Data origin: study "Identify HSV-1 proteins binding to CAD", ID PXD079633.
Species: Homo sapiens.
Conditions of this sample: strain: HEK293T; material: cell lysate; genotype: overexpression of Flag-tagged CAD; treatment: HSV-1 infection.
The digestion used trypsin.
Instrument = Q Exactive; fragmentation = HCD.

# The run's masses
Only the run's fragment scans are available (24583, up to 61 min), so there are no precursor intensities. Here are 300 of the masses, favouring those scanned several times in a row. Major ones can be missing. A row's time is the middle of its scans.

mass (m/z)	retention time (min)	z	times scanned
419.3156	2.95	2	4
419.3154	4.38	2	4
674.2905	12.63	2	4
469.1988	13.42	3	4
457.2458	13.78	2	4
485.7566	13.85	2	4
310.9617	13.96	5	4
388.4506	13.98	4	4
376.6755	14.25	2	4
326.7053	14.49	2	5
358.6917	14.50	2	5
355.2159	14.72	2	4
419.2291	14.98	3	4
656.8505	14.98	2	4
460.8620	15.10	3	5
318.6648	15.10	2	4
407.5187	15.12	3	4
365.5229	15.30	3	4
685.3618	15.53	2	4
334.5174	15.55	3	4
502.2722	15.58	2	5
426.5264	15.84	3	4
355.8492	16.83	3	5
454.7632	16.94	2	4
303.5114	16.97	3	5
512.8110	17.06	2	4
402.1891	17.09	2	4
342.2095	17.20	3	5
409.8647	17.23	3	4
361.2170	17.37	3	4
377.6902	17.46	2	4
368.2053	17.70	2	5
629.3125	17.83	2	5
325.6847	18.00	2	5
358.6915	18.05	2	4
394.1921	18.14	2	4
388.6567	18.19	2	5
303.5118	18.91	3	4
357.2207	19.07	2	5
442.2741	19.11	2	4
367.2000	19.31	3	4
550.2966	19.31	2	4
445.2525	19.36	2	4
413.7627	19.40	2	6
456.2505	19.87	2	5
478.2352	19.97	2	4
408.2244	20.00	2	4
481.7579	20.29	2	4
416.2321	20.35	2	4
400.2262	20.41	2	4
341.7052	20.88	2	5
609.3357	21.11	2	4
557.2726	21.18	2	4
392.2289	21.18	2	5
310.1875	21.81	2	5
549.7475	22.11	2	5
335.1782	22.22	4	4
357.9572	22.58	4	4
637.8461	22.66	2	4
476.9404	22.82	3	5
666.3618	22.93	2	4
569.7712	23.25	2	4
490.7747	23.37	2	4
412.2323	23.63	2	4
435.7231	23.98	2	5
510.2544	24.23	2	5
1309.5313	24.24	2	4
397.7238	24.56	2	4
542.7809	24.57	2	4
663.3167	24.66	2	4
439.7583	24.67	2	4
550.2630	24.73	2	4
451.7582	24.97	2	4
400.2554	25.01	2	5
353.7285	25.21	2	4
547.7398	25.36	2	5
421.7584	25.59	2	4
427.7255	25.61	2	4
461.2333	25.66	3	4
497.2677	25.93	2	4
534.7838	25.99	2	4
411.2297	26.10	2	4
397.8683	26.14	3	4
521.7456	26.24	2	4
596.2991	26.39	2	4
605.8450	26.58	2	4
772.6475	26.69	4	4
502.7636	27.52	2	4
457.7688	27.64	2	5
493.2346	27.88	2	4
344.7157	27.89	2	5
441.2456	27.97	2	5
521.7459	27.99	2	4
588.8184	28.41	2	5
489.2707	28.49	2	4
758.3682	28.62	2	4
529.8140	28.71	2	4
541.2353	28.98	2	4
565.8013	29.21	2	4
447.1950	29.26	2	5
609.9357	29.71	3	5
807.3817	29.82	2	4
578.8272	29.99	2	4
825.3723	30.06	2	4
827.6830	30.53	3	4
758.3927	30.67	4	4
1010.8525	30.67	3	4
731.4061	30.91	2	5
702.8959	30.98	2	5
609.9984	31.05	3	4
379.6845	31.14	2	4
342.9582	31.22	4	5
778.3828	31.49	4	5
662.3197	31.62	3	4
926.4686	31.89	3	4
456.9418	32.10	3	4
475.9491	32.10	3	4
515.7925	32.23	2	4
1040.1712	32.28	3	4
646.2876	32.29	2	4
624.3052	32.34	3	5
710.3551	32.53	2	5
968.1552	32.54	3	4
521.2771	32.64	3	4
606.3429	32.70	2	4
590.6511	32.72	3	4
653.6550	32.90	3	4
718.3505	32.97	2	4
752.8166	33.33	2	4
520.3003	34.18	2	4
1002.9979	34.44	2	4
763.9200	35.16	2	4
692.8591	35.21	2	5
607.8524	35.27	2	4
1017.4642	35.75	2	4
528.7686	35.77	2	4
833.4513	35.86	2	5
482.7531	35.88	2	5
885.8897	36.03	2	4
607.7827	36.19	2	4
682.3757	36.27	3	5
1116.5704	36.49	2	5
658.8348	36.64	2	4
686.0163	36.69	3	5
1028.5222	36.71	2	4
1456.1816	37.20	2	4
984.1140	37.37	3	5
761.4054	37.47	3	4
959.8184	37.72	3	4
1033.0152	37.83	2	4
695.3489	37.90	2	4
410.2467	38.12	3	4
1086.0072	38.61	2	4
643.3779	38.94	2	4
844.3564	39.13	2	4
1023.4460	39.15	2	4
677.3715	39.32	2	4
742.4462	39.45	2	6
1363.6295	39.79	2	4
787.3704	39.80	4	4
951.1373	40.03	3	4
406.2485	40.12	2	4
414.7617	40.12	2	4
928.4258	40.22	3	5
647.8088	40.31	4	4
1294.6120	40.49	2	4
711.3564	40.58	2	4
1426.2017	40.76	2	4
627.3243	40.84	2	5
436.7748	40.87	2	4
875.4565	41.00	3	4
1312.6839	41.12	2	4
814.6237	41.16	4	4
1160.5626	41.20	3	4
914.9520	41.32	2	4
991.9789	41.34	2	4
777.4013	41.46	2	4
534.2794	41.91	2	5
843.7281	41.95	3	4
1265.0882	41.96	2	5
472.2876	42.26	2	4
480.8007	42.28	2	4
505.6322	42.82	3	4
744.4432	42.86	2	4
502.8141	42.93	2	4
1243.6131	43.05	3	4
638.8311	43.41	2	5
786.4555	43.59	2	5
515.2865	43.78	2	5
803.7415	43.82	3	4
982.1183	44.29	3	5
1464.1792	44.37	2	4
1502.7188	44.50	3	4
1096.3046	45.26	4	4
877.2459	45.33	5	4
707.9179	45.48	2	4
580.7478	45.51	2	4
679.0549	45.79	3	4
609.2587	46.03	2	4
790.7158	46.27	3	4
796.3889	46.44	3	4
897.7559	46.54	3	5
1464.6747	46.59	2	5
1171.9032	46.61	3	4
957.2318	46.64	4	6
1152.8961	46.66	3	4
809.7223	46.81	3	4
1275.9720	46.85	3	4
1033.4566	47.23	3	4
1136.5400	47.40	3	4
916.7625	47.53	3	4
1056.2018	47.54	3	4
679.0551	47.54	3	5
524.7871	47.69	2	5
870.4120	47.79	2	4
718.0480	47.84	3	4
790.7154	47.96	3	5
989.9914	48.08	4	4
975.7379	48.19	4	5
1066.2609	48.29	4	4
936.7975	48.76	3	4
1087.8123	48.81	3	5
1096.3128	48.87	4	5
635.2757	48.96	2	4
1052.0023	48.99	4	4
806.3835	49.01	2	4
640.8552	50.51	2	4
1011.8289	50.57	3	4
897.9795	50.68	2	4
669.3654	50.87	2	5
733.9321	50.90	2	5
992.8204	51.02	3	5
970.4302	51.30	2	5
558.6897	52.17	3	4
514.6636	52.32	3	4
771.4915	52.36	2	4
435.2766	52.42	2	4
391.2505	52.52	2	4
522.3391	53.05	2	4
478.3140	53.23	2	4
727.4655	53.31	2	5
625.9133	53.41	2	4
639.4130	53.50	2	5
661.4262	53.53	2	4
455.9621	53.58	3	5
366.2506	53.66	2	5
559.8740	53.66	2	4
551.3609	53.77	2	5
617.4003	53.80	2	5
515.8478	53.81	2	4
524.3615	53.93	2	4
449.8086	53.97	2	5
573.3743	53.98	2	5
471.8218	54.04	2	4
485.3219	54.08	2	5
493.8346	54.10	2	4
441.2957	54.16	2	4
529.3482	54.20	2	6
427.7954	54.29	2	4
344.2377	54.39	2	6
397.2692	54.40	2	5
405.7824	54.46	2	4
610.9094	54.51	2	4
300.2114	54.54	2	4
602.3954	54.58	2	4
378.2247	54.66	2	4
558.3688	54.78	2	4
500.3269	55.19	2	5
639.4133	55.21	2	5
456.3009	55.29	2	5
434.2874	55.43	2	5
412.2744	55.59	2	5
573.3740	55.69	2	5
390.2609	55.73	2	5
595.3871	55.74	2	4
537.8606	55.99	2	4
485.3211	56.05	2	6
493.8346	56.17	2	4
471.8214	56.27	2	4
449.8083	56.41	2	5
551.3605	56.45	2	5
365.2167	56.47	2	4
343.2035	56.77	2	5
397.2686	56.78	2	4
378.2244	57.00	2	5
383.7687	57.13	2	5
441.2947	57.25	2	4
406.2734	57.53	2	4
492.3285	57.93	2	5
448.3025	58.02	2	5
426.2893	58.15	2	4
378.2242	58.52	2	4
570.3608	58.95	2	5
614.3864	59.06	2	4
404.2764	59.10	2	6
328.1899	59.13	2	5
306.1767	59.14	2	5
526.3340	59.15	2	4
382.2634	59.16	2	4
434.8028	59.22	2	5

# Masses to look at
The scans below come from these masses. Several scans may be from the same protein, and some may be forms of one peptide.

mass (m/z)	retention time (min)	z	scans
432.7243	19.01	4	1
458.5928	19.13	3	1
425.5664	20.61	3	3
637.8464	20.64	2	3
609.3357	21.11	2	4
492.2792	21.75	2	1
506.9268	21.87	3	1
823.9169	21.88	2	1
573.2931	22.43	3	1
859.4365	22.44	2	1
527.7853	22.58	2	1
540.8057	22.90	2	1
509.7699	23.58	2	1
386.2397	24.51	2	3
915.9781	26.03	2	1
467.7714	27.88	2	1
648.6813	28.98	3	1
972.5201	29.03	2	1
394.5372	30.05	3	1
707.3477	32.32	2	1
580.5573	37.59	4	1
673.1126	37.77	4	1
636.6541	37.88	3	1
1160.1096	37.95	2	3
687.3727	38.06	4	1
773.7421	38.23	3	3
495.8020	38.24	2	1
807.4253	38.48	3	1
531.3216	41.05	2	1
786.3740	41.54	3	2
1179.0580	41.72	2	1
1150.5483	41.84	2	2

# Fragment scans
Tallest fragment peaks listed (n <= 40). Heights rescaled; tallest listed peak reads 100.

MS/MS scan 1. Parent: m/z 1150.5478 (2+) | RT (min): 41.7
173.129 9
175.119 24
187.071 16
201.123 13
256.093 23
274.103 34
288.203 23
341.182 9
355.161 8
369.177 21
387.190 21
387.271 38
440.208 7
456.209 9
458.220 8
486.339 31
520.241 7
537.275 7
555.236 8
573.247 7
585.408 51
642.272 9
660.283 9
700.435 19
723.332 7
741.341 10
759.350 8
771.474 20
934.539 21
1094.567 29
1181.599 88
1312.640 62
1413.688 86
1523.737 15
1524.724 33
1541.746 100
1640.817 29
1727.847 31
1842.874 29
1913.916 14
Best match: GESLADSVQTMSC[+57.0215]YADVVVLR
Conf.: confident, 99%
From: Multifunctional protein CAD (CAD, P27708)
Fragment annotation: 175.119 (y1); 288.203 (y2); 387.271 (y3); 486.339 (y4); 585.408 (y5); 700.435 (y6); 771.474 (y7); 934.539 (y8); 1094.567 (y9); 1181.599 (y10); 1312.640 (y11); 1413.688 (y12); 1541.746 (y13); 1640.817 (y14); 1727.847 (y15); 1842.874 (y16); 1913.916 (y17); 187.071 (b2); 274.103 (b3); 387.190 (b4); 458.220 (b5); 573.247 (b6); 660.283 (b7); 759.350 (b8); 1523.737 (y13-H2O); 1524.724 (y13-NH3); 256.093 (b3-H2O); 369.177 (b4-H2O); 555.236 (b6-H2O); 642.272 (b7-H2O); 741.341 (b8-H2O); 173.129 (SL-CO internal); 201.123 (SL internal)

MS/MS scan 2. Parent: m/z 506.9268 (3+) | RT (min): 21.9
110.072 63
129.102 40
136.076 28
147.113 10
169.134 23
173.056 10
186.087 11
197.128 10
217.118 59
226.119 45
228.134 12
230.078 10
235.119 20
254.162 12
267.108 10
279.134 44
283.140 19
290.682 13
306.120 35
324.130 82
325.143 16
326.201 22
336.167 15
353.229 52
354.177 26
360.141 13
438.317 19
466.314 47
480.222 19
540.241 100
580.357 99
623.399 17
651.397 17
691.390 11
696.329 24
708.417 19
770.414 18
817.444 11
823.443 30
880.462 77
Best match: RPVINAGDGVGEHPT
Conf.: confident, 99%
From: Multifunctional protein CAD (CAD, P27708)
Fragment annotation: 217.118 (y2); 354.177 (y3); 540.241 (y5); 696.329 (y7); 254.162 (b2); 353.229 (b3); 466.314 (b4); 580.357 (b5); 290.682 (b5^2); 651.397 (b6); 326.201 (b6^2); 708.417 (b7); 823.443 (b8); 880.462 (b9); 336.167 (y3-H2O); 691.390 (b7-NH3); 438.317 (a4); 623.399 (a6); 169.134 (PV-CO internal); 173.056 (GD internal); 186.087 (NA internal); 197.128 (PV internal); 228.134 (IN internal); 230.078 (GDG internal); 235.119 (HP internal); 267.108 (EH internal); 306.120 (GEH-H2O internal); 324.130 (GEH internal); 110.072 (imm. H)

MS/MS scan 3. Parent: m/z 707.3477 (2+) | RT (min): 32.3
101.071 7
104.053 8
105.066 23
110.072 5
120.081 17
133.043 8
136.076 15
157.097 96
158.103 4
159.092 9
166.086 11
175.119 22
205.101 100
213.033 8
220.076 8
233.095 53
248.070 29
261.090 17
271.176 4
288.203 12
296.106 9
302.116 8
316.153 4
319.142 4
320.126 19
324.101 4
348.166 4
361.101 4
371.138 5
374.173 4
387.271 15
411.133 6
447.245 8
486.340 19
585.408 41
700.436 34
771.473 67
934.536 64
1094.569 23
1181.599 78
Against scan 1, this peptide measures about 886.40 Da lighter. Shared peaks include scan 1's y3, y4, y5, y6, y7, y8, y9 and y10.
Best match: TMSC[+57.0215]YADVVVLR
Conf.: confident, 99%
From: Multifunctional protein CAD (CAD, P27708)
Fragment annotation: 175.119 (y1); 288.203 (y2); 387.271 (y3); 486.340 (y4); 585.408 (y5); 700.436 (y6); 771.473 (y7); 934.536 (y8); 1094.569 (y9); 1181.599 (y10); 233.095 (b2); 320.126 (b3); 271.176 (y2-NH3); 302.116 (b3-H2O); 205.101 (a2); 220.076 (SC[+57.0215]-CO internal); 248.070 (SC[+57.0215] internal); 296.106 (C[+57.0215]Y-CO internal); 324.101 (C[+57.0215]Y internal); 411.133 (SC[+57.0215]Y internal); 104.053 (imm. M); 133.043 (imm. C(cam)); 136.076 (imm. Y)

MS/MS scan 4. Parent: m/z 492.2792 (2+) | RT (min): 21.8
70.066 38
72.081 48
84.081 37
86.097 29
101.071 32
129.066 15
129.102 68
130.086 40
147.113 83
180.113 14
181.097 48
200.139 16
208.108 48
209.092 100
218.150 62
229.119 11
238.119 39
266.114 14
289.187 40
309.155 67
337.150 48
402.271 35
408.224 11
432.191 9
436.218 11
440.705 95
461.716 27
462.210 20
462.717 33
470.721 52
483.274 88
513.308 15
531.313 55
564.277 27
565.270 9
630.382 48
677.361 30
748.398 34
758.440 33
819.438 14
Best match: QPGAVELAAK
Conf.: confident, 99%
From: Multifunctional protein CAD (CAD, P27708)
Fragment annotation: 147.113 (y1); 218.150 (y2); 289.187 (y3); 402.271 (y4); 531.313 (y5); 630.382 (y6); 758.440 (y8); 129.102 (y1-H2O); 130.086 (y1-NH3); 200.139 (y2-H2O); 513.308 (y5-H2O); 208.108 (b2-H2O); 209.092 (b2-NH3); 266.114 (b3-NH3); 337.150 (b4-NH3); 436.218 (b5-NH3); 564.277 (b6-H2O); 677.361 (b7-H2O); 748.398 (b8-H2O); 819.438 (b9-H2O); 101.071 (a1); 483.274 (prec-H2O^2); 129.066 (GA internal); 229.119 (VE internal); 70.066 (imm. P); 72.081 (imm. V); 84.081 (imm. K-NH3); 86.097 (imm. L/I)

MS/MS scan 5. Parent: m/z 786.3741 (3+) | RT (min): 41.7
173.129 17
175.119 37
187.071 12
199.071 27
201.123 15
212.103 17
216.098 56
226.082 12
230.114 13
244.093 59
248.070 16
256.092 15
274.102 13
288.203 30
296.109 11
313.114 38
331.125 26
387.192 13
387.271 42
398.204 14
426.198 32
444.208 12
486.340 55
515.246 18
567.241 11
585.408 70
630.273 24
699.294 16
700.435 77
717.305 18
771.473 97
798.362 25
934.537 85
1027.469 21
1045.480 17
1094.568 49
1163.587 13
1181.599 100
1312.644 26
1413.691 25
Against scan 1, the neutral mass is about 57.02 Da heavier. Shared peaks include that scan's y5, y6, y7, y8, y9, y10, y11 and y12. Moved by the same mass: that scan's b2 to 244.093, b3 to 331.125, b4 to 444.208, b5 to 515.246, b6 to 630.273.
Best match: [+57.0215]-GESLADSVQTMSC[+57.0215]YADVVVLR
Conf.: possible, 60%
Close rivals: GE[+57.0215]SLADSVQTMSC[+57.0215]YADVVVLR (unlikely, 10%)
From: Multifunctional protein CAD (CAD, P27708), if the peptide is right
Fragment annotation (top candidate): 175.119 (y1); 288.203 (y2); 387.271 (y3); 486.340 (y4); 585.408 (y5); 700.435 (y6); 771.473 (y7); 934.537 (y8); 1094.568 (y9); 1181.599 (y10); 1312.644 (y11); 1413.691 (y12); 244.093 (b2); 331.125 (b3); 444.208 (b4); 515.246 (b5); 630.273 (b6); 717.305 (b7); 1045.480 (b10); 1163.587 (y10-H2O); 226.082 (b2-H2O); 313.114 (b3-H2O); 426.198 (b4-H2O); 699.294 (b7-H2O); 798.362 (b8-H2O); 1027.469 (b10-H2O); 216.098 (a2); 173.129 (SL-CO internal); 187.071 (AD internal); 201.123 (SL internal); 212.103 (QT-H2O internal); 230.114 (QT internal); 248.070 (SC[+57.0215] internal); 256.092 (ADS-H2O internal); 274.102 (ADS internal)

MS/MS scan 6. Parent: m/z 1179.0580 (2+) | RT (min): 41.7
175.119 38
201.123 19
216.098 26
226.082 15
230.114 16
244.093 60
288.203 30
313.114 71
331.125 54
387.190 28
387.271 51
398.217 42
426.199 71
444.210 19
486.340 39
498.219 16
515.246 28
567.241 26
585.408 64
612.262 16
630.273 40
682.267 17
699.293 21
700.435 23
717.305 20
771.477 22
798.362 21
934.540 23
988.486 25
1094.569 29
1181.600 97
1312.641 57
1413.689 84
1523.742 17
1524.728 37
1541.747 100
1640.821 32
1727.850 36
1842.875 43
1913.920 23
Best match: [+57.0215]-GESLADSVQTMSC[+57.0215]YADVVVLR
Conf.: possible, 50%
Close rivals: GE[+57.0215]SLADSVQTMSC[+57.0215]YADVVVLR (unlikely, 20%)
From: Multifunctional protein CAD (CAD, P27708), if the peptide is right
Fragment annotation (top candidate): 175.119 (y1); 288.203 (y2); 387.271 (y3); 486.340 (y4); 585.408 (y5); 700.435 (y6); 771.477 (y7); 934.540 (y8); 1094.569 (y9); 1181.600 (y10); 1312.641 (y11); 1413.689 (y12); 1541.747 (y13); 1640.821 (y14); 1727.850 (y15); 1842.875 (y16); 1913.920 (y17); 244.093 (b2); 331.125 (b3); 444.210 (b4); 515.246 (b5); 630.273 (b6); 717.305 (b7); 1523.742 (y13-H2O); 1524.728 (y13-NH3); 226.082 (b2-H2O); 313.114 (b3-H2O); 426.199 (b4-H2O); 612.262 (b6-H2O); 699.293 (b7-H2O); 798.362 (b8-H2O); 216.098 (a2); 201.123 (SL internal); 230.114 (QT internal); 387.190 (SLAD internal)

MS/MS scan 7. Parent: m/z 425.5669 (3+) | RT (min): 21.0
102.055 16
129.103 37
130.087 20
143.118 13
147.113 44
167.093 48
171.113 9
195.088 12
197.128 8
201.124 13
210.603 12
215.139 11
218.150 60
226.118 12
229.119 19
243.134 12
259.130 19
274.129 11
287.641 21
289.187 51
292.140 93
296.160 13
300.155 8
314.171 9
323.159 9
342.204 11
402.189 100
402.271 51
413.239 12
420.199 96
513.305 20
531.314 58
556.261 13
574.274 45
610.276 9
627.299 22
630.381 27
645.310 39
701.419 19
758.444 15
Against scan 4, this peptide measures about 291.14 Da heavier. Shared peaks include scan 4's y1, y2, y3, y4, y5, y6 and y8.
Best match: [+57.0215]-HPQPGAVELAAK
Conf.: likely, 70%
Close rivals: H[+57.0215]PQPGAVELAAK (unlikely, 20%)
From: Multifunctional protein CAD (CAD, P27708)
Fragment annotation (top candidate): 147.113 (y1); 218.150 (y2); 289.187 (y3); 402.271 (y4); 531.314 (y5); 630.381 (y6); 701.419 (y7); 758.444 (y8); 195.088 (b1); 292.140 (b2); 420.199 (b3); 210.603 (b3^2); 259.130 (b4^2); 574.274 (b5); 287.641 (b5^2); 645.310 (b6); 323.159 (b6^2); 129.103 (y1-H2O); 130.087 (y1-NH3); 201.124 (y2-NH3); 513.305 (y5-H2O); 274.129 (b2-H2O); 402.189 (b3-H2O); 556.261 (b5-H2O); 627.299 (b6-H2O); 167.093 (a1); 143.118 (AV-CO internal); 171.113 (AV internal); 215.139 (EL-CO internal); 226.118 (PQ internal); 229.119 (VE internal); 243.134 (EL internal); 296.160 (ELA-H2O internal); 300.155 (AVE internal); 314.171 (ELA internal); 342.204 (VEL internal); 413.239 (AVEL internal); 102.055 (imm. E)

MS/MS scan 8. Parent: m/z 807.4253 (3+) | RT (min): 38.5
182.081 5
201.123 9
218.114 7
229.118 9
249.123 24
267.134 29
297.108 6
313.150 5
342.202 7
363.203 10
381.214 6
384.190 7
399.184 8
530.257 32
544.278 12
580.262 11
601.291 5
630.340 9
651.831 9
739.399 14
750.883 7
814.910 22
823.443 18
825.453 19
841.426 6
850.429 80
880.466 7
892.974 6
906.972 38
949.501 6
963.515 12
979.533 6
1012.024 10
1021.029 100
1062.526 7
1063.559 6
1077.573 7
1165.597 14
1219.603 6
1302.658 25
Best match: RPVINAGDGVGEHPTQALLDIFT
Conf.: confident, 99%
From: Multifunctional protein CAD (CAD, P27708)
Fragment annotation: 267.134 (y2); 823.443 (b8); 880.466 (b9); 979.533 (b10); 1165.597 (b12); 1302.658 (b13); 651.831 (b13^2); 750.883 (b15^2); 814.910 (b16^2); 850.429 (b17^2); 906.972 (b18^2); 963.515 (b19^2); 1021.029 (b20^2); 1077.573 (b21^2); 249.123 (y2-H2O); 841.426 (b17-H2O^2); 1012.024 (b20-H2O^2); 201.123 (LD-CO internal); 229.118 (LD internal); 342.202 (LLD internal)

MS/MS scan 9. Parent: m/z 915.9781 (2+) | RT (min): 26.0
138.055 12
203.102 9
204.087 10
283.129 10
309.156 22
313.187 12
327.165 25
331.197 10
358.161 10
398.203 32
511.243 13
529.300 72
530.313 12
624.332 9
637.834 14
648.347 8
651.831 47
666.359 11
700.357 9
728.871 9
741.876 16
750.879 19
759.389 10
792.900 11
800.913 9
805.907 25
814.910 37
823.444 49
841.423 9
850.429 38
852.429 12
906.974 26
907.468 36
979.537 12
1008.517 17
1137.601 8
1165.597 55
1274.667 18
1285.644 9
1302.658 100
Relative to scan 2, this peptide measures about 312.18 Da heavier. Shared peaks include scan 2's b8. Moved by the same mass: that scan's y2 to 529.300 (y5 here), y3 to 666.359 (y6 here), y5 to 852.429 (y8 here), y7 to 1008.517 (y10 here).
Best match: RPVINAGDGVGEHPTQAL
Conf.: probable, 90%
From: Multifunctional protein CAD (CAD, P27708)
Fragment annotation: 331.197 (y3); 529.300 (y5); 666.359 (y6); 852.429 (y8); 1008.517 (y10); 823.444 (b8); 979.537 (b10); 1165.597 (b12); 1302.658 (b13); 651.831 (b13^2); 700.357 (b14^2); 750.879 (b15^2); 814.910 (b16^2); 850.429 (b17^2); 313.187 (y3-H2O); 648.347 (y6-H2O); 1285.644 (b13-NH3); 741.876 (b15-H2O^2); 805.907 (b16-H2O^2); 841.423 (b17-H2O^2); 1137.601 (a12); 1274.667 (a13); 906.974 (prec-H2O^2); 907.468 (prec-NH3^2); 309.156 (PTQ-H2O internal); 327.165 (PTQ internal); 398.203 (PTQA internal)

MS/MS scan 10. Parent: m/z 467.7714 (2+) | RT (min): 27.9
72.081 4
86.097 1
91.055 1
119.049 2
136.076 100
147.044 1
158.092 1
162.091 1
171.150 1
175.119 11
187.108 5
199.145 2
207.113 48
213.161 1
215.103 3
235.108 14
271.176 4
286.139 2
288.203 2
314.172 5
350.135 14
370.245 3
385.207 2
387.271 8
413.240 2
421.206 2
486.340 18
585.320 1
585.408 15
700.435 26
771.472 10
Relative to scan 3, this peptide measures about 479.15 Da lighter. The peaks in common include that scan's y1, y2, y3, y4, y5, y6 and y7.
Best match: YADVVVLR
Conf.: confident, 99%
From: Multifunctional protein CAD (CAD, P27708)
Fragment annotation: 175.119 (y1); 288.203 (y2); 387.271 (y3); 486.340 (y4); 585.408 (y5); 700.435 (y6); 771.472 (y7); 235.108 (b2); 350.135 (b3); 158.092 (y1-NH3); 271.176 (y2-NH3); 370.245 (y3-NH3); 207.113 (a2); 171.150 (VV-CO internal); 187.108 (DV-CO internal); 199.145 (VV internal); 213.161 (VL internal); 215.103 (DV internal); 286.139 (ADV internal); 314.172 (DVV internal); 385.207 (ADVV internal); 413.240 (DVVV internal); 72.081 (imm. V); 86.097 (imm. L/I); 136.076 (imm. Y)

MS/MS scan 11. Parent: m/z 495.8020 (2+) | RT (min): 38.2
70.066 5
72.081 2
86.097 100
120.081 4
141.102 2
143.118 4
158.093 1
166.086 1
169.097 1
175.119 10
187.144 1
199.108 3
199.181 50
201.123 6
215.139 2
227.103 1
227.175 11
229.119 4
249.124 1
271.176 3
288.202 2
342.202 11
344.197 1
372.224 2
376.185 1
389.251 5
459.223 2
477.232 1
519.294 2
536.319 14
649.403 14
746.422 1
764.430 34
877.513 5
Best match: LLDIFTIR
Conf.: confident, 99%
From: Multifunctional protein CAD (CAD, P27708)
Fragment annotation: 175.119 (y1); 288.202 (y2); 389.251 (y3); 536.319 (y4); 649.403 (y5); 764.430 (y6); 877.513 (y7); 227.175 (b2); 342.202 (b3); 158.093 (y1-NH3); 271.176 (y2-NH3); 372.224 (y3-NH3); 519.294 (y4-NH3); 746.422 (y6-H2O); 199.181 (a2); 187.144 (TI-CO internal); 201.123 (LD-CO internal); 215.139 (TI internal); 229.119 (LD internal); 249.124 (FT internal); 376.185 (DIF internal); 477.232 (DIFT internal); 86.097 (imm. L/I); 120.081 (imm. F)

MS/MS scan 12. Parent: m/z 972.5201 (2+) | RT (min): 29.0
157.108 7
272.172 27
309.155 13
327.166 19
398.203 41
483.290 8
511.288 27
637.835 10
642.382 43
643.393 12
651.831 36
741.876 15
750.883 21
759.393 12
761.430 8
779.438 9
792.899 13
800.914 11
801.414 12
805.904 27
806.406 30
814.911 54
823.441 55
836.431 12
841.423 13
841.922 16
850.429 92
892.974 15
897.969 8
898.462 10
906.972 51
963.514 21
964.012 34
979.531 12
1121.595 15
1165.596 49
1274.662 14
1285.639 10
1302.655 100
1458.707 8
Against scan 9, this peptide measures about 113.08 Da heavier. Shared peaks include scan 9's b8, b10, b12, b13, b13^2, b15^2, b16^2 and b17^2. Shifted by that mass: that scan's y5 to 642.382 (y6 here), y6 to 779.438 (y7 here), y10 to 1121.595 (y11 here).
Best match: RPVINAGDGVGEHPTQALL
Conf.: probable, 90%
From: Multifunctional protein CAD (CAD, P27708)
Fragment annotation: 642.382 (y6); 779.438 (y7); 1121.595 (y11); 823.441 (b8); 979.531 (b10); 1165.596 (b12); 1302.655 (b13); 651.831 (b13^2); 750.883 (b15^2); 814.911 (b16^2); 850.429 (b17^2); 906.972 (b18^2); 761.430 (y7-H2O); 1285.639 (b13-NH3); 741.876 (b15-H2O^2); 805.904 (b16-H2O^2); 841.423 (b17-H2O^2); 841.922 (b17-NH3^2); 897.969 (b18-H2O^2); 898.462 (b18-NH3^2); 1274.662 (a13); 963.514 (prec-H2O^2); 964.012 (prec-NH3^2); 309.155 (PTQ-H2O internal); 327.166 (PTQ internal); 398.203 (PTQA internal); 511.288 (PTQAL internal); 806.406 (b16-H2O^2 M+1)

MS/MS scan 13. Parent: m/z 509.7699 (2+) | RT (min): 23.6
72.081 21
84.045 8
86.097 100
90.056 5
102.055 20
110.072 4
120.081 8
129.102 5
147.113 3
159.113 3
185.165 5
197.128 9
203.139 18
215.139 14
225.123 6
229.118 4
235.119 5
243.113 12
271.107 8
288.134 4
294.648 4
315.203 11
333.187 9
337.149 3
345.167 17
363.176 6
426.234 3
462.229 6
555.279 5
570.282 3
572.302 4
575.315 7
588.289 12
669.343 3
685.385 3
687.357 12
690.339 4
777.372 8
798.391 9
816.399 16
Best match: HPQPGAVELA
Conf.: confident, 99%
From: Multifunctional protein CAD (CAD, P27708)
Fragment annotation: 90.056 (y1); 203.139 (y2); 235.119 (b2); 363.176 (b3); 588.289 (b6); 294.648 (b6^2); 687.357 (b7); 816.399 (b8); 345.167 (b3-H2O); 570.282 (b6-H2O); 669.343 (b7-H2O); 798.391 (b8-H2O); 229.118 (VE internal); 72.081 (imm. V); 84.045 (imm. E-H2O); 86.097 (imm. L/I); 102.055 (imm. E); 110.072 (imm. H)

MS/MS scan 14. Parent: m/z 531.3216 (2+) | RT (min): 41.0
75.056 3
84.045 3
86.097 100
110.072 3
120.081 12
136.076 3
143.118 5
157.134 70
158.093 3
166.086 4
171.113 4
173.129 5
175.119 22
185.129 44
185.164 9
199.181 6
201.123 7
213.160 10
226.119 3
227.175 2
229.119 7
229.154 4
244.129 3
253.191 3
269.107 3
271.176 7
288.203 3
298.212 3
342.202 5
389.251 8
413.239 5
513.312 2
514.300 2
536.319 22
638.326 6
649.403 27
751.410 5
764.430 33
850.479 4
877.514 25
Relative to scan 11, the neutral mass is about 71.04 Da heavier. Shared peaks include scan 11's y1, y2, y3, y4, y5, y6 and y7. Moved by the same mass: scan 11's b2 to 298.212 (b3 here), b3 to 413.239 (b4 here).
Best match: ALLDIFTIR
Conf.: confident, 99%
From: Multifunctional protein CAD (CAD, P27708)
Fragment annotation: 175.119 (y1); 288.203 (y2); 389.251 (y3); 536.319 (y4); 649.403 (y5); 764.430 (y6); 877.514 (y7); 185.129 (b2); 298.212 (b3); 413.239 (b4); 158.093 (y1-NH3); 271.176 (y2-NH3); 157.134 (a2); 199.181 (LL-CO internal); 201.123 (LD-CO internal); 227.175 (LL internal); 229.119 (LD internal); 342.202 (LLD internal); 86.097 (imm. L/I); 120.081 (imm. F)

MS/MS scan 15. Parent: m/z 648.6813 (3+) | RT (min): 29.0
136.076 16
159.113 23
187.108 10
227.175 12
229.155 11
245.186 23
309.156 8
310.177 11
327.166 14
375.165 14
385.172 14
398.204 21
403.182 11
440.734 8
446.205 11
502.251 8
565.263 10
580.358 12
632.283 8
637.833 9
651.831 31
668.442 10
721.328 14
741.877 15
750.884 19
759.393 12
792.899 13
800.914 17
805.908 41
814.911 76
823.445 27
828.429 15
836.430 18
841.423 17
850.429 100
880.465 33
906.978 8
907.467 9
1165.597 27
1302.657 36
Same neutral mass as scan 12, in a different charge state and at about the same time. Shared peaks include that scan's b8, b12, b13, b13^2, b15^2, b16^2, b17^2 and b18^2.
Best match: RPVINAGDGVGEHPTQALL
Conf.: confident, 99%
From: Multifunctional protein CAD (CAD, P27708)
Fragment annotation: 245.186 (y2); 580.358 (b5); 823.445 (b8); 880.465 (b9); 440.734 (b9^2); 1165.597 (b12); 1302.657 (b13); 651.831 (b13^2); 750.884 (b15^2); 814.911 (b16^2); 850.429 (b17^2); 906.978 (b18^2); 227.175 (y2-H2O); 741.877 (b15-H2O^2); 805.908 (b16-H2O^2); 841.423 (b17-H2O^2); 309.156 (PTQ-H2O internal); 327.166 (PTQ internal); 398.204 (PTQA internal)

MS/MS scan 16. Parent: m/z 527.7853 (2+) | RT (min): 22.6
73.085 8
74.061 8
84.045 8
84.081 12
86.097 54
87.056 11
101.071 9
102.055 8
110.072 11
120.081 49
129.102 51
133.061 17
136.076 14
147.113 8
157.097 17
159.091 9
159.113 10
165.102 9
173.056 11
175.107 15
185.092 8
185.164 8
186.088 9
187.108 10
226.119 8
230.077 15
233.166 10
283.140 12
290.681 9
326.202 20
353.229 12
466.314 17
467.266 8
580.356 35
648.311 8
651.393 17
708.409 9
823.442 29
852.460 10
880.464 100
Against scan 2, the neutral mass is about 464.20 Da lighter. The peaks in common include that scan's b4, b5, b5^2, b6, b6^2, b7, b8 and b9.
Best match: RPVINAGDGVG
Conf.: confident, 99%
From: Multifunctional protein CAD (CAD, P27708)
Fragment annotation: 175.107 (y2); 353.229 (b3); 466.314 (b4); 580.356 (b5); 290.681 (b5^2); 651.393 (b6); 326.202 (b6^2); 708.409 (b7); 823.442 (b8); 880.464 (b9); 157.097 (y2-H2O); 173.056 (GD internal); 186.088 (NA internal); 230.077 (GDG internal); 86.097 (imm. L/I); 87.056 (imm. N)

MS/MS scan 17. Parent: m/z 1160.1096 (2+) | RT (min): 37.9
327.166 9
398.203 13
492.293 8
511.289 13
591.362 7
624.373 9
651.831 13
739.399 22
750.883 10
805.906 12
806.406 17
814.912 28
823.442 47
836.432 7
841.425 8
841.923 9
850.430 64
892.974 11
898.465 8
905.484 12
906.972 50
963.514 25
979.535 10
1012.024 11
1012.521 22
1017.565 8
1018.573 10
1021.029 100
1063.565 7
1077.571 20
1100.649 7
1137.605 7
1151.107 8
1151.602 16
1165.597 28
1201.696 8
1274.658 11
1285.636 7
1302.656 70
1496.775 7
Compared with scan 8, this peptide measures about 101.05 Da lighter. Recurring here: that scan's b13^2, b15^2, b16^2, b17^2, b18^2, b19^2, b20^2 and b21^2.
Best match: RPVINAGDGVGEHPTQALLDIF
Conf.: confident, 99%
From: Multifunctional protein CAD (CAD, P27708)
Fragment annotation: 1017.565 (y9); 1496.775 (y14); 806.406 (y15^2); 823.442 (b8); 979.535 (b10); 1165.597 (b12); 1302.656 (b13); 651.831 (b13^2); 750.883 (b15^2); 814.912 (b16^2); 850.430 (b17^2); 906.972 (b18^2); 963.514 (b19^2); 1021.029 (b20^2); 1077.571 (b21^2); 1137.605 (y10-NH3); 1285.636 (b13-NH3); 805.906 (b16-H2O^2); 841.425 (b17-H2O^2); 841.923 (b17-NH3^2); 898.465 (b18-NH3^2); 1012.024 (b20-H2O^2); 1012.521 (b20-NH3^2); 1274.658 (a13); 1151.107 (prec-H2O^2); 1151.602 (prec-NH3^2); 327.166 (PTQ internal); 398.203 (PTQA internal); 511.289 (PTQAL internal); 624.373 (PTQALL internal); 1018.573 (y9 M+1)

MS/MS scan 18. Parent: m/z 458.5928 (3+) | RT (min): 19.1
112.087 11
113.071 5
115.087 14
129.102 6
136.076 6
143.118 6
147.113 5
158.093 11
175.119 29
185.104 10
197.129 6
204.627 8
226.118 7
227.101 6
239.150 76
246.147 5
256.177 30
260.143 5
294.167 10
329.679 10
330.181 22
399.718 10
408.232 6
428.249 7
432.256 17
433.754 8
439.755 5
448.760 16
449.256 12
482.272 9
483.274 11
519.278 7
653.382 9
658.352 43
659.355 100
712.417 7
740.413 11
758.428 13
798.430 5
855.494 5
Best match: RHPQPGAVELAAK
Conf.: possible, 60%
From: Multifunctional protein CAD (CAD, P27708), if the peptide is right
Fragment annotation: 147.113 (y1); 855.494 (y9); 428.249 (y9^2); 294.167 (b2); 519.278 (b4); 260.143 (b4^2); 129.102 (y1-H2O); 483.274 (y10-H2O^2); 112.087 (imm. R-NH3)

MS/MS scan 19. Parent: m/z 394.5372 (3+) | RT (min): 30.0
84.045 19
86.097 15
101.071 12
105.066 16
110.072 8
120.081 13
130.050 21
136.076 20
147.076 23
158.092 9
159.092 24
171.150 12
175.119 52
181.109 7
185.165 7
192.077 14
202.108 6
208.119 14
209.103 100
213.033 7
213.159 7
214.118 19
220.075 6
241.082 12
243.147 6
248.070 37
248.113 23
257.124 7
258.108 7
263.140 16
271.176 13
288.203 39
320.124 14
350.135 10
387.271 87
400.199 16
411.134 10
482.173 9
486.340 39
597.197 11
Relative to scan 3, this peptide measures about 232.09 Da lighter. Recurring here: scan 3's y1, y2, y3 and y4.
Best match: SC[+57.0215]YADVVVLR
Conf.: confident, 99%
From: Multifunctional protein CAD (CAD, P27708)
Fragment annotation: 175.119 (y1); 288.203 (y2); 387.271 (y3); 486.340 (y4); 248.070 (b2); 411.134 (b3); 482.173 (b4); 597.197 (b5); 158.092 (y1-NH3); 271.176 (y2-NH3); 220.075 (a2); 185.165 (VL-CO internal); 213.159 (VL internal); 350.135 (YAD internal); 86.097 (imm. L/I); 136.076 (imm. Y)

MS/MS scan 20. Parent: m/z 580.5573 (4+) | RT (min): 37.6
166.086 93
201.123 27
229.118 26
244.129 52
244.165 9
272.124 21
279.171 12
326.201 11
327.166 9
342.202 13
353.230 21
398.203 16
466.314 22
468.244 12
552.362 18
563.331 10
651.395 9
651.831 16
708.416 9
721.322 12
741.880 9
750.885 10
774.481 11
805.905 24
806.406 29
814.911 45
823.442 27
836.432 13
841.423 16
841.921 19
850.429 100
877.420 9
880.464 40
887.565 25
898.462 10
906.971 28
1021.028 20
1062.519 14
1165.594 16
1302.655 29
The same neutral mass as scan 17, in a different charge state and at about the same time. The peaks in common include scan 17's b13, b13^2, b15^2, b16^2, b17^2, b18^2, b20^2 and y15^2.
Best match: RPVINAGDGVGEHPTQALLDIF
Conf.: confident, 99%
From: Multifunctional protein CAD (CAD, P27708)
Fragment annotation: 166.086 (y1); 279.171 (y2); 806.406 (y15^2); 353.230 (b3); 466.314 (b4); 651.395 (b6); 326.201 (b6^2); 708.416 (b7); 823.442 (b8); 880.464 (b9); 1165.594 (b12); 1302.655 (b13); 651.831 (b13^2); 750.885 (b15^2); 814.911 (b16^2); 850.429 (b17^2); 906.971 (b18^2); 1021.028 (b20^2); 563.331 (b5-NH3); 741.880 (b15-H2O^2); 805.905 (b16-H2O^2); 841.423 (b17-H2O^2); 841.921 (b17-NH3^2); 898.462 (b18-NH3^2); 201.123 (LD-CO internal); 229.118 (LD internal); 272.124 (DGV internal); 327.166 (PTQ internal); 342.202 (LLD internal); 398.203 (PTQA internal)

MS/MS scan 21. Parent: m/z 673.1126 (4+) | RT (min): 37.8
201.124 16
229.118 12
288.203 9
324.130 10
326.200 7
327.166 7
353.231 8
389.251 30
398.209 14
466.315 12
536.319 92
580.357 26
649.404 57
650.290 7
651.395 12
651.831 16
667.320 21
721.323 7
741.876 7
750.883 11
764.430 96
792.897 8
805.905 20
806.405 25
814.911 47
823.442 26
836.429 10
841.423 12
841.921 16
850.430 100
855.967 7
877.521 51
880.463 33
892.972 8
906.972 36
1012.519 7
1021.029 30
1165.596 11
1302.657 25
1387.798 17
Relative to scan 8, the neutral mass is about 269.17 Da heavier. The peaks in common include that scan's b12, b13, b13^2, b15^2, b16^2, b17^2, b18^2 and b20^2.
Best match: RPVINAGDGVGEHPTQALLDIFTIR
Conf.: probable, 90%
From: Multifunctional protein CAD (CAD, P27708)
Fragment annotation: 288.203 (y2); 389.251 (y3); 536.319 (y4); 649.404 (y5); 764.430 (y6); 877.521 (y7); 1387.798 (y12); 855.967 (y15^2); 353.231 (b3); 466.315 (b4); 580.357 (b5); 651.395 (b6); 326.200 (b6^2); 823.442 (b8); 880.463 (b9); 1165.596 (b12); 1302.657 (b13); 651.831 (b13^2); 750.883 (b15^2); 814.911 (b16^2); 850.430 (b17^2); 906.972 (b18^2); 1021.029 (b20^2); 741.876 (b15-H2O^2); 805.905 (b16-H2O^2); 841.423 (b17-H2O^2); 841.921 (b17-NH3^2); 1012.519 (b20-NH3^2); 201.124 (LD-CO internal); 229.118 (LD internal); 324.130 (GEH internal); 327.166 (PTQ internal); 806.405 (b16-H2O^2 M+1)

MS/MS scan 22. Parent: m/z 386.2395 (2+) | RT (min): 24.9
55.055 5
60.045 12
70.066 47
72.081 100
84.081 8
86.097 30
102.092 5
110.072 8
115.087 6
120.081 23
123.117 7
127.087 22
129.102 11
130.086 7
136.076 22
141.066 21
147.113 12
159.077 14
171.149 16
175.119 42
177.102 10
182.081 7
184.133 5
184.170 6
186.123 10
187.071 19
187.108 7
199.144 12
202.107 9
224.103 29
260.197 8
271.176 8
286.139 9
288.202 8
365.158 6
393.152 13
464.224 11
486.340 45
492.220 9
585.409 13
Compared with scan 10, the neutral mass is about 163.06 Da lighter. The peaks in common include scan 10's y1, y2, y4 and y5. Shifted by that mass: scan 10's b3 to 187.071 (b2 here).
Best match: ADVVVLR
Conf.: probable, 85%
From: Multifunctional protein CAD (CAD, P27708)
Fragment annotation: 175.119 (y1); 288.202 (y2); 486.340 (y4); 585.409 (y5); 187.071 (b2); 286.139 (b3); 271.176 (y2-NH3); 159.077 (a2); 171.149 (VV-CO internal); 199.144 (VV internal); 72.081 (imm. V); 86.097 (imm. L/I)

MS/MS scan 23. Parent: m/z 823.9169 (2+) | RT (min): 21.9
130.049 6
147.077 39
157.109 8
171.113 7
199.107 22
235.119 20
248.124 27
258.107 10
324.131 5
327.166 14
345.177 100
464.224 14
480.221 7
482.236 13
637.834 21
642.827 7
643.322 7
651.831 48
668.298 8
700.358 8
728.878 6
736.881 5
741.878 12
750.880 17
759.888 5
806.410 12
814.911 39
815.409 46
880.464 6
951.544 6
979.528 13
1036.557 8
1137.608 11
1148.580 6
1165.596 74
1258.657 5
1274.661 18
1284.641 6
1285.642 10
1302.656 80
Compared with scan 2, this peptide measures about 128.06 Da heavier. Recurring here: that scan's b9. Moved by the same mass: scan 2's y2 to 345.177 (y3 here), y3 to 482.236 (y4 here), y5 to 668.298 (y6 here).
Best match: RPVINAGDGVGEHPTQ
Conf.: probable, 90%
From: Multifunctional protein CAD (CAD, P27708)
Fragment annotation: 147.077 (y1); 248.124 (y2); 345.177 (y3); 482.236 (y4); 668.298 (y6); 880.464 (b9); 979.528 (b10); 1036.557 (b11); 1165.596 (b12); 1302.656 (b13); 651.831 (b13^2); 700.358 (b14^2); 750.880 (b15^2); 130.049 (y1-NH3); 327.166 (y3-H2O); 464.224 (y4-H2O); 806.410 (b8-NH3); 1148.580 (b12-NH3); 1284.641 (b13-H2O); 642.827 (b13-H2O^2); 643.322 (b13-NH3^2); 741.878 (b15-H2O^2); 1137.608 (a12); 1274.661 (a13); 814.911 (prec-H2O^2); 815.409 (prec-NH3^2); 171.113 (PT-CO internal); 199.107 (PT internal); 235.119 (HP internal); 324.131 (GEH internal)

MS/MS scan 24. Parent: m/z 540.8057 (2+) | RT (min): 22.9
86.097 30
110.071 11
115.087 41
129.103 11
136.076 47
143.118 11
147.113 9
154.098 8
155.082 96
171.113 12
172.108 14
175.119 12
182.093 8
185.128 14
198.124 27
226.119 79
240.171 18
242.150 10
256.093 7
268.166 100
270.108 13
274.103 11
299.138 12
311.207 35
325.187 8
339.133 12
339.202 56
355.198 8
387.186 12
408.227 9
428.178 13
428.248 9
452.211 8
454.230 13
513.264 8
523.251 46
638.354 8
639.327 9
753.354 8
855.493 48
Best match: unknown

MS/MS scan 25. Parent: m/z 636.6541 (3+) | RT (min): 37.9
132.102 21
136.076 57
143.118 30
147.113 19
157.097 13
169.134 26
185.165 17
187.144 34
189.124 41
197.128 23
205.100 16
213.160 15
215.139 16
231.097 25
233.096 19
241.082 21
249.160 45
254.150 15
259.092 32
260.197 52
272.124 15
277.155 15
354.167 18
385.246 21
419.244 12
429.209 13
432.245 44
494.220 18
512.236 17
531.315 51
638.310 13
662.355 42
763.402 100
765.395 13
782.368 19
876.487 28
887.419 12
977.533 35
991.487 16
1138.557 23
Best match: EELGTVNGMTITMVGDLK
Conf.: confident, 99%
From: Multifunctional protein CAD (CAD, P27708)
Fragment annotation: 147.113 (y1); 260.197 (y2); 432.245 (y4); 531.315 (y5); 662.355 (y6); 763.402 (y7); 876.487 (y8); 977.533 (y9); 259.092 (b2); 241.082 (b2-H2O); 354.167 (b3-H2O); 512.236 (b5-H2O); 782.368 (b8-H2O); 231.097 (a2); 157.097 (VG internal); 187.144 (TI-CO internal); 197.128 (TI-H2O internal); 205.100 (MT-CO internal); 215.139 (TI internal); 233.096 (MT internal); 272.124 (VGD internal)

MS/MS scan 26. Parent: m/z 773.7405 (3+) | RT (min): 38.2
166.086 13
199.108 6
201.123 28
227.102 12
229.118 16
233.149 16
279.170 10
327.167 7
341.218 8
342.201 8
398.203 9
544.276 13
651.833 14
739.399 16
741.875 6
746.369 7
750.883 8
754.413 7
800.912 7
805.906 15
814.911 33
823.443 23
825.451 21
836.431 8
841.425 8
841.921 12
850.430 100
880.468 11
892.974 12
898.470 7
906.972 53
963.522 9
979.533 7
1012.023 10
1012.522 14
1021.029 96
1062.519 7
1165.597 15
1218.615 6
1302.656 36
The same neutral mass as scan 20, at another charge. The peaks in common include that scan's b13^2, b15^2, b16^2, b17^2, b18^2, b20^2, y1 and y2.
Best match: RPVINAGDGVGEHPTQALLDIF
Conf.: confident, 99%
From: Multifunctional protein CAD (CAD, P27708)
Fragment annotation: 166.086 (y1); 279.170 (y2); 823.443 (b8); 880.468 (b9); 979.533 (b10); 1165.597 (b12); 1302.656 (b13); 651.833 (b13^2); 750.883 (b15^2); 814.911 (b16^2); 850.430 (b17^2); 906.972 (b18^2); 963.522 (b19^2); 1021.029 (b20^2); 741.875 (b15-H2O^2); 805.906 (b16-H2O^2); 841.425 (b17-H2O^2); 841.921 (b17-NH3^2); 1012.023 (b20-H2O^2); 1012.522 (b20-NH3^2); 199.108 (PT internal); 201.123 (LD-CO internal); 229.118 (LD internal); 327.167 (PTQ internal); 342.201 (LLD internal); 398.203 (PTQA internal)

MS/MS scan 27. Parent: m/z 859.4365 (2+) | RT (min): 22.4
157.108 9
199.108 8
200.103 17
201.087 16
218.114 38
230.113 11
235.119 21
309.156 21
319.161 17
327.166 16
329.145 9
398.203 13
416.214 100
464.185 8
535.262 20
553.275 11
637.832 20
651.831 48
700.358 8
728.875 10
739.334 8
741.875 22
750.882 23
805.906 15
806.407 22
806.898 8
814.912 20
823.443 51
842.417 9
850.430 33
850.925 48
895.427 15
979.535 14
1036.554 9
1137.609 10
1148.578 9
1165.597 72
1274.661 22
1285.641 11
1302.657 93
Compared with scan 23, the neutral mass is about 71.04 Da heavier. Recurring here: that scan's b10, b11, b12, b13, b13^2, b14^2 and b15^2. Shifted by that mass: that scan's y1 to 218.114 (y2 here), y2 to 319.161 (y3 here), y3 to 416.214 (y4 here), y4 to 553.275 (y5 here), y6 to 739.334 (y7 here).
Best match: RPVINAGDGVGEHPTQA
Conf.: confident, 99%
From: Multifunctional protein CAD (CAD, P27708)
Fragment annotation: 218.114 (y2); 319.161 (y3); 416.214 (y4); 553.275 (y5); 739.334 (y7); 895.427 (y9); 823.443 (b8); 979.535 (b10); 1036.554 (b11); 1165.597 (b12); 1302.657 (b13); 651.831 (b13^2); 700.358 (b14^2); 750.882 (b15^2); 814.912 (b16^2); 200.103 (y2-H2O); 201.087 (y2-NH3); 398.203 (y4-H2O); 535.262 (y5-H2O); 1148.578 (b12-NH3); 741.875 (b15-H2O^2); 805.906 (b16-H2O^2); 1137.609 (a12); 1274.661 (a13); 850.430 (prec-H2O^2); 850.925 (prec-NH3^2); 199.108 (PT internal); 230.113 (TQ internal); 235.119 (HP internal); 309.156 (PTQ-H2O internal); 327.166 (PTQ internal); 329.145 (GDGV internal); 806.407 (b16-H2O^2 M+1)

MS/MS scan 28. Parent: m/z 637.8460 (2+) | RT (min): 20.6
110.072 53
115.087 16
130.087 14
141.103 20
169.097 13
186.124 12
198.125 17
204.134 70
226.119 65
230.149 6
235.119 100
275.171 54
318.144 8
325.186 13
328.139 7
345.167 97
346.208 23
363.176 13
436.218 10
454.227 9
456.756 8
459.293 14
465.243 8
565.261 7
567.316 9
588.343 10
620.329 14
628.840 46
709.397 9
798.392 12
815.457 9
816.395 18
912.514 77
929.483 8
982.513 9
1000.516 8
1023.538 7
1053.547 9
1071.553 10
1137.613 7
Best match: none found

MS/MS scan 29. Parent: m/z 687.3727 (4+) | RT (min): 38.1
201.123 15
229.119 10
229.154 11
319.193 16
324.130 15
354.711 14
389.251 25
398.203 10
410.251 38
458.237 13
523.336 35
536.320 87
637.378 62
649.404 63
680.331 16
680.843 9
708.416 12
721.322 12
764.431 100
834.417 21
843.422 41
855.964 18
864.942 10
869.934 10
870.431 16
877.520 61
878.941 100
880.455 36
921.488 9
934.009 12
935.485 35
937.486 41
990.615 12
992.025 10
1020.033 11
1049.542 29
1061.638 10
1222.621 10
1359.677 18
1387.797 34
Best match: [+57.0215]-RPVINAGDGVGEHPTQALLDIFTIR
Conf.: possible, 45%
From: Multifunctional protein CAD (CAD, P27708), if the peptide is right
Fragment annotation: 389.251 (y3); 536.320 (y4); 649.404 (y5); 764.431 (y6); 877.520 (y7); 1061.638 (y9); 1387.797 (y12); 855.964 (y15^2); 934.009 (y17^2); 1020.033 (y19^2); 410.251 (b3); 523.336 (b4); 637.378 (b5); 319.193 (b5^2); 708.416 (b6); 354.711 (b6^2); 937.486 (b9); 1222.621 (b12); 1359.677 (b13); 843.422 (b16^2); 878.941 (b17^2); 935.485 (b18^2); 992.025 (b19^2); 1049.542 (b20^2); 834.417 (b16-H2O^2); 869.934 (b17-H2O^2); 870.431 (b17-NH3^2); 201.123 (LD-CO internal); 229.119 (LD internal); 324.130 (GEH internal); 398.203 (PTQA internal)

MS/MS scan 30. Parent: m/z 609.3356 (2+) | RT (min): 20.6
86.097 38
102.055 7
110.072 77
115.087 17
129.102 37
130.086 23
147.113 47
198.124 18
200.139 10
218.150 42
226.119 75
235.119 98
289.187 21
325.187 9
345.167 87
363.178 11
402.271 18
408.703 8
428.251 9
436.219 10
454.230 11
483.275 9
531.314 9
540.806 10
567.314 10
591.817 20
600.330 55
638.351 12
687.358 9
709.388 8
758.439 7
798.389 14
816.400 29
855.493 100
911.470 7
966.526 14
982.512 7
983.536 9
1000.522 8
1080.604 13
Against scan 13, this peptide measures about 199.13 Da heavier. Recurring here: that scan's b2, b3, b7 and b8. Shifted by that mass: that scan's y1 to 289.187 (y3 here), y2 to 402.271 (y4 here).
Best match: HPQPGAVELAAK
Conf.: confident, 99%
From: Multifunctional protein CAD (CAD, P27708)
Fragment annotation: 147.113 (y1); 218.150 (y2); 289.187 (y3); 402.271 (y4); 531.314 (y5); 758.439 (y8); 855.493 (y9); 428.251 (y9^2); 1080.604 (y11); 540.806 (y11^2); 235.119 (b2); 363.178 (b3); 687.358 (b7); 816.400 (b8); 408.703 (b8^2); 1000.522 (b10); 129.102 (y1-H2O); 130.086 (y1-NH3); 200.139 (y2-H2O); 966.526 (y10-NH3); 483.275 (y10-H2O^2); 345.167 (b3-H2O); 798.389 (b8-H2O); 911.470 (b9-H2O); 982.512 (b10-H2O); 600.330 (prec-H2O^2); 198.124 (PQ-CO internal); 226.119 (PQ internal); 325.187 (PGAV internal); 454.230 (PGAVE internal); 567.314 (PGAVEL internal); 86.097 (imm. L/I); 102.055 (imm. E); 110.072 (imm. H)

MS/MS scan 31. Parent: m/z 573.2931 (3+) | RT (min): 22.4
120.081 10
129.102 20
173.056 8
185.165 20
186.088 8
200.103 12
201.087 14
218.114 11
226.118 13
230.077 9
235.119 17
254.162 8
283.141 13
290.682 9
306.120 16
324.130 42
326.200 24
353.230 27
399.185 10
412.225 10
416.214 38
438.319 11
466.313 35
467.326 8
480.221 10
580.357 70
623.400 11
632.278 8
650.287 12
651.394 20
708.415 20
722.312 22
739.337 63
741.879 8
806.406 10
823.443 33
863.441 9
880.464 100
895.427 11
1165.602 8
The same neutral mass as scan 27, in a different charge state and at about the same time. Recurring here: that scan's b8, b12, y2, y4, y7 and y9.
Best match: RPVINAGDGVGEHPTQA
Conf.: confident, 99%
From: Multifunctional protein CAD (CAD, P27708)
Fragment annotation: 218.114 (y2); 416.214 (y4); 739.337 (y7); 895.427 (y9); 254.162 (b2); 353.230 (b3); 466.313 (b4); 580.357 (b5); 290.682 (b5^2); 651.394 (b6); 326.200 (b6^2); 708.415 (b7); 823.443 (b8); 412.225 (b8^2); 880.464 (b9); 1165.602 (b12); 200.103 (y2-H2O); 201.087 (y2-NH3); 399.185 (y4-NH3); 722.312 (y7-NH3); 863.441 (b9-NH3); 741.879 (b15-H2O^2); 438.319 (a4); 623.400 (a6); 173.056 (GD internal); 186.088 (NA internal); 230.077 (GDG internal); 235.119 (HP internal); 306.120 (GEH-H2O internal); 324.130 (GEH internal)

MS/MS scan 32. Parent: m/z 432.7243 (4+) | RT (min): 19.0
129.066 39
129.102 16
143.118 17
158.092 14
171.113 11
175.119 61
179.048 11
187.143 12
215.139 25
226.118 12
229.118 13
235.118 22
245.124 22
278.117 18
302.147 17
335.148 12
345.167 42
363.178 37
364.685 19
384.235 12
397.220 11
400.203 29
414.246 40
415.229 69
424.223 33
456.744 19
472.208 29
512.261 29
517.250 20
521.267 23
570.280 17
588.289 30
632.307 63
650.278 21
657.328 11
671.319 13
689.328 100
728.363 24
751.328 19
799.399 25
Relative to scan 30, the neutral mass is about 510.21 Da heavier. Recurring here: scan 30's b2 and b3. Shifted by that mass: that scan's y1 to 657.328 (y4 here), y2 to 728.363 (y5 here), y3 to 799.399 (y6 here).
Best match: HPQPGAVELAAK[+57.0215]HC[+57.0215]R
Conf.: probable, 90%
From: Multifunctional protein CAD (CAD, P27708)
Fragment annotation: 175.119 (y1); 335.148 (y2); 472.208 (y3); 657.328 (y4); 728.363 (y5); 364.685 (y5^2); 799.399 (y6); 400.203 (y6^2); 456.744 (y7^2); 521.267 (y8^2); 235.118 (b2); 363.178 (b3); 517.250 (b5); 588.289 (b6); 158.092 (y1-NH3); 512.261 (y8-H2O^2); 345.167 (b3-H2O); 570.280 (b6-H2O); 129.066 (GA internal); 143.118 (AV-CO internal); 171.113 (AV internal); 226.118 (PQ internal); 229.118 (VE internal)

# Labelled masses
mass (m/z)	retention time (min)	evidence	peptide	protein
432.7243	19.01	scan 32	HPQPGAVELAAK[+57.0215]HC[+57.0215]R	CAD
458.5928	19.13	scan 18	RHPQPGAVELAAK (uncertain)	CAD, if the peptide is right
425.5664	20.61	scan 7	[+57.0215]-HPQPGAVELAAK (site uncertain)	CAD
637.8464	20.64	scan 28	unknown	-
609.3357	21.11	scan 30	HPQPGAVELAAK	CAD
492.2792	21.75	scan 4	QPGAVELAAK	CAD
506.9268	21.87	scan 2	RPVINAGDGVGEHPT	CAD
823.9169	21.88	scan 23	RPVINAGDGVGEHPTQ	CAD
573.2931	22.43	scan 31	RPVINAGDGVGEHPTQA	CAD
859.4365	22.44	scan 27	RPVINAGDGVGEHPTQA	CAD
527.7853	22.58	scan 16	RPVINAGDGVG	CAD
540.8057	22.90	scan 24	unknown	-
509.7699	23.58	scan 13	HPQPGAVELA	CAD
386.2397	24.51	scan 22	ADVVVLR	CAD
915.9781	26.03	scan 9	RPVINAGDGVGEHPTQAL	CAD
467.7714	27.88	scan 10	YADVVVLR	CAD
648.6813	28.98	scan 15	RPVINAGDGVGEHPTQALL	CAD
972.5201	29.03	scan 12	RPVINAGDGVGEHPTQALL	CAD
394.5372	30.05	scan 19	SC[+57.0215]YADVVVLR	CAD
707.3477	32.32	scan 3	TMSC[+57.0215]YADVVVLR	CAD
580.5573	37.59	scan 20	RPVINAGDGVGEHPTQALLDIF	CAD
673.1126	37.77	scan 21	RPVINAGDGVGEHPTQALLDIFTIR	CAD
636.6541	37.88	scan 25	EELGTVNGMTITMVGDLK	CAD
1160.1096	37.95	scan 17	RPVINAGDGVGEHPTQALLDIF	CAD
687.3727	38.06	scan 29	[+57.0215]-RPVINAGDGVGEHPTQALLDIFTIR (only a guess)	CAD, if the peptide is right
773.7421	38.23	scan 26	RPVINAGDGVGEHPTQALLDIF	CAD
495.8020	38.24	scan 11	LLDIFTIR	CAD
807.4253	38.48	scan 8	RPVINAGDGVGEHPTQALLDIFT	CAD
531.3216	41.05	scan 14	ALLDIFTIR	CAD
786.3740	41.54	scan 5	[+57.0215]-GESLADSVQTMSC[+57.0215]YADVVVLR (uncertain)	CAD, if the peptide is right
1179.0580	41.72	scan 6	[+57.0215]-GESLADSVQTMSC[+57.0215]YADVVVLR (only a guess)	CAD, if the peptide is right
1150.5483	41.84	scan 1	GESLADSVQTMSC[+57.0215]YADVVVLR	CAD

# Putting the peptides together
- Scans 1, 2, 3, 4, 7, 8, 9, 10, 11, 12, 13, 14, 15, 16, 17, 19, 20, 21, 22, 23, 25, 26, 27, 30, 31 and 32: 21 peptides of Multifunctional protein CAD (CAD, P27708). These scans cover residues 2004-2082 of its 2225 residues. Scans 5, 6, 18 and 29 may belong here too.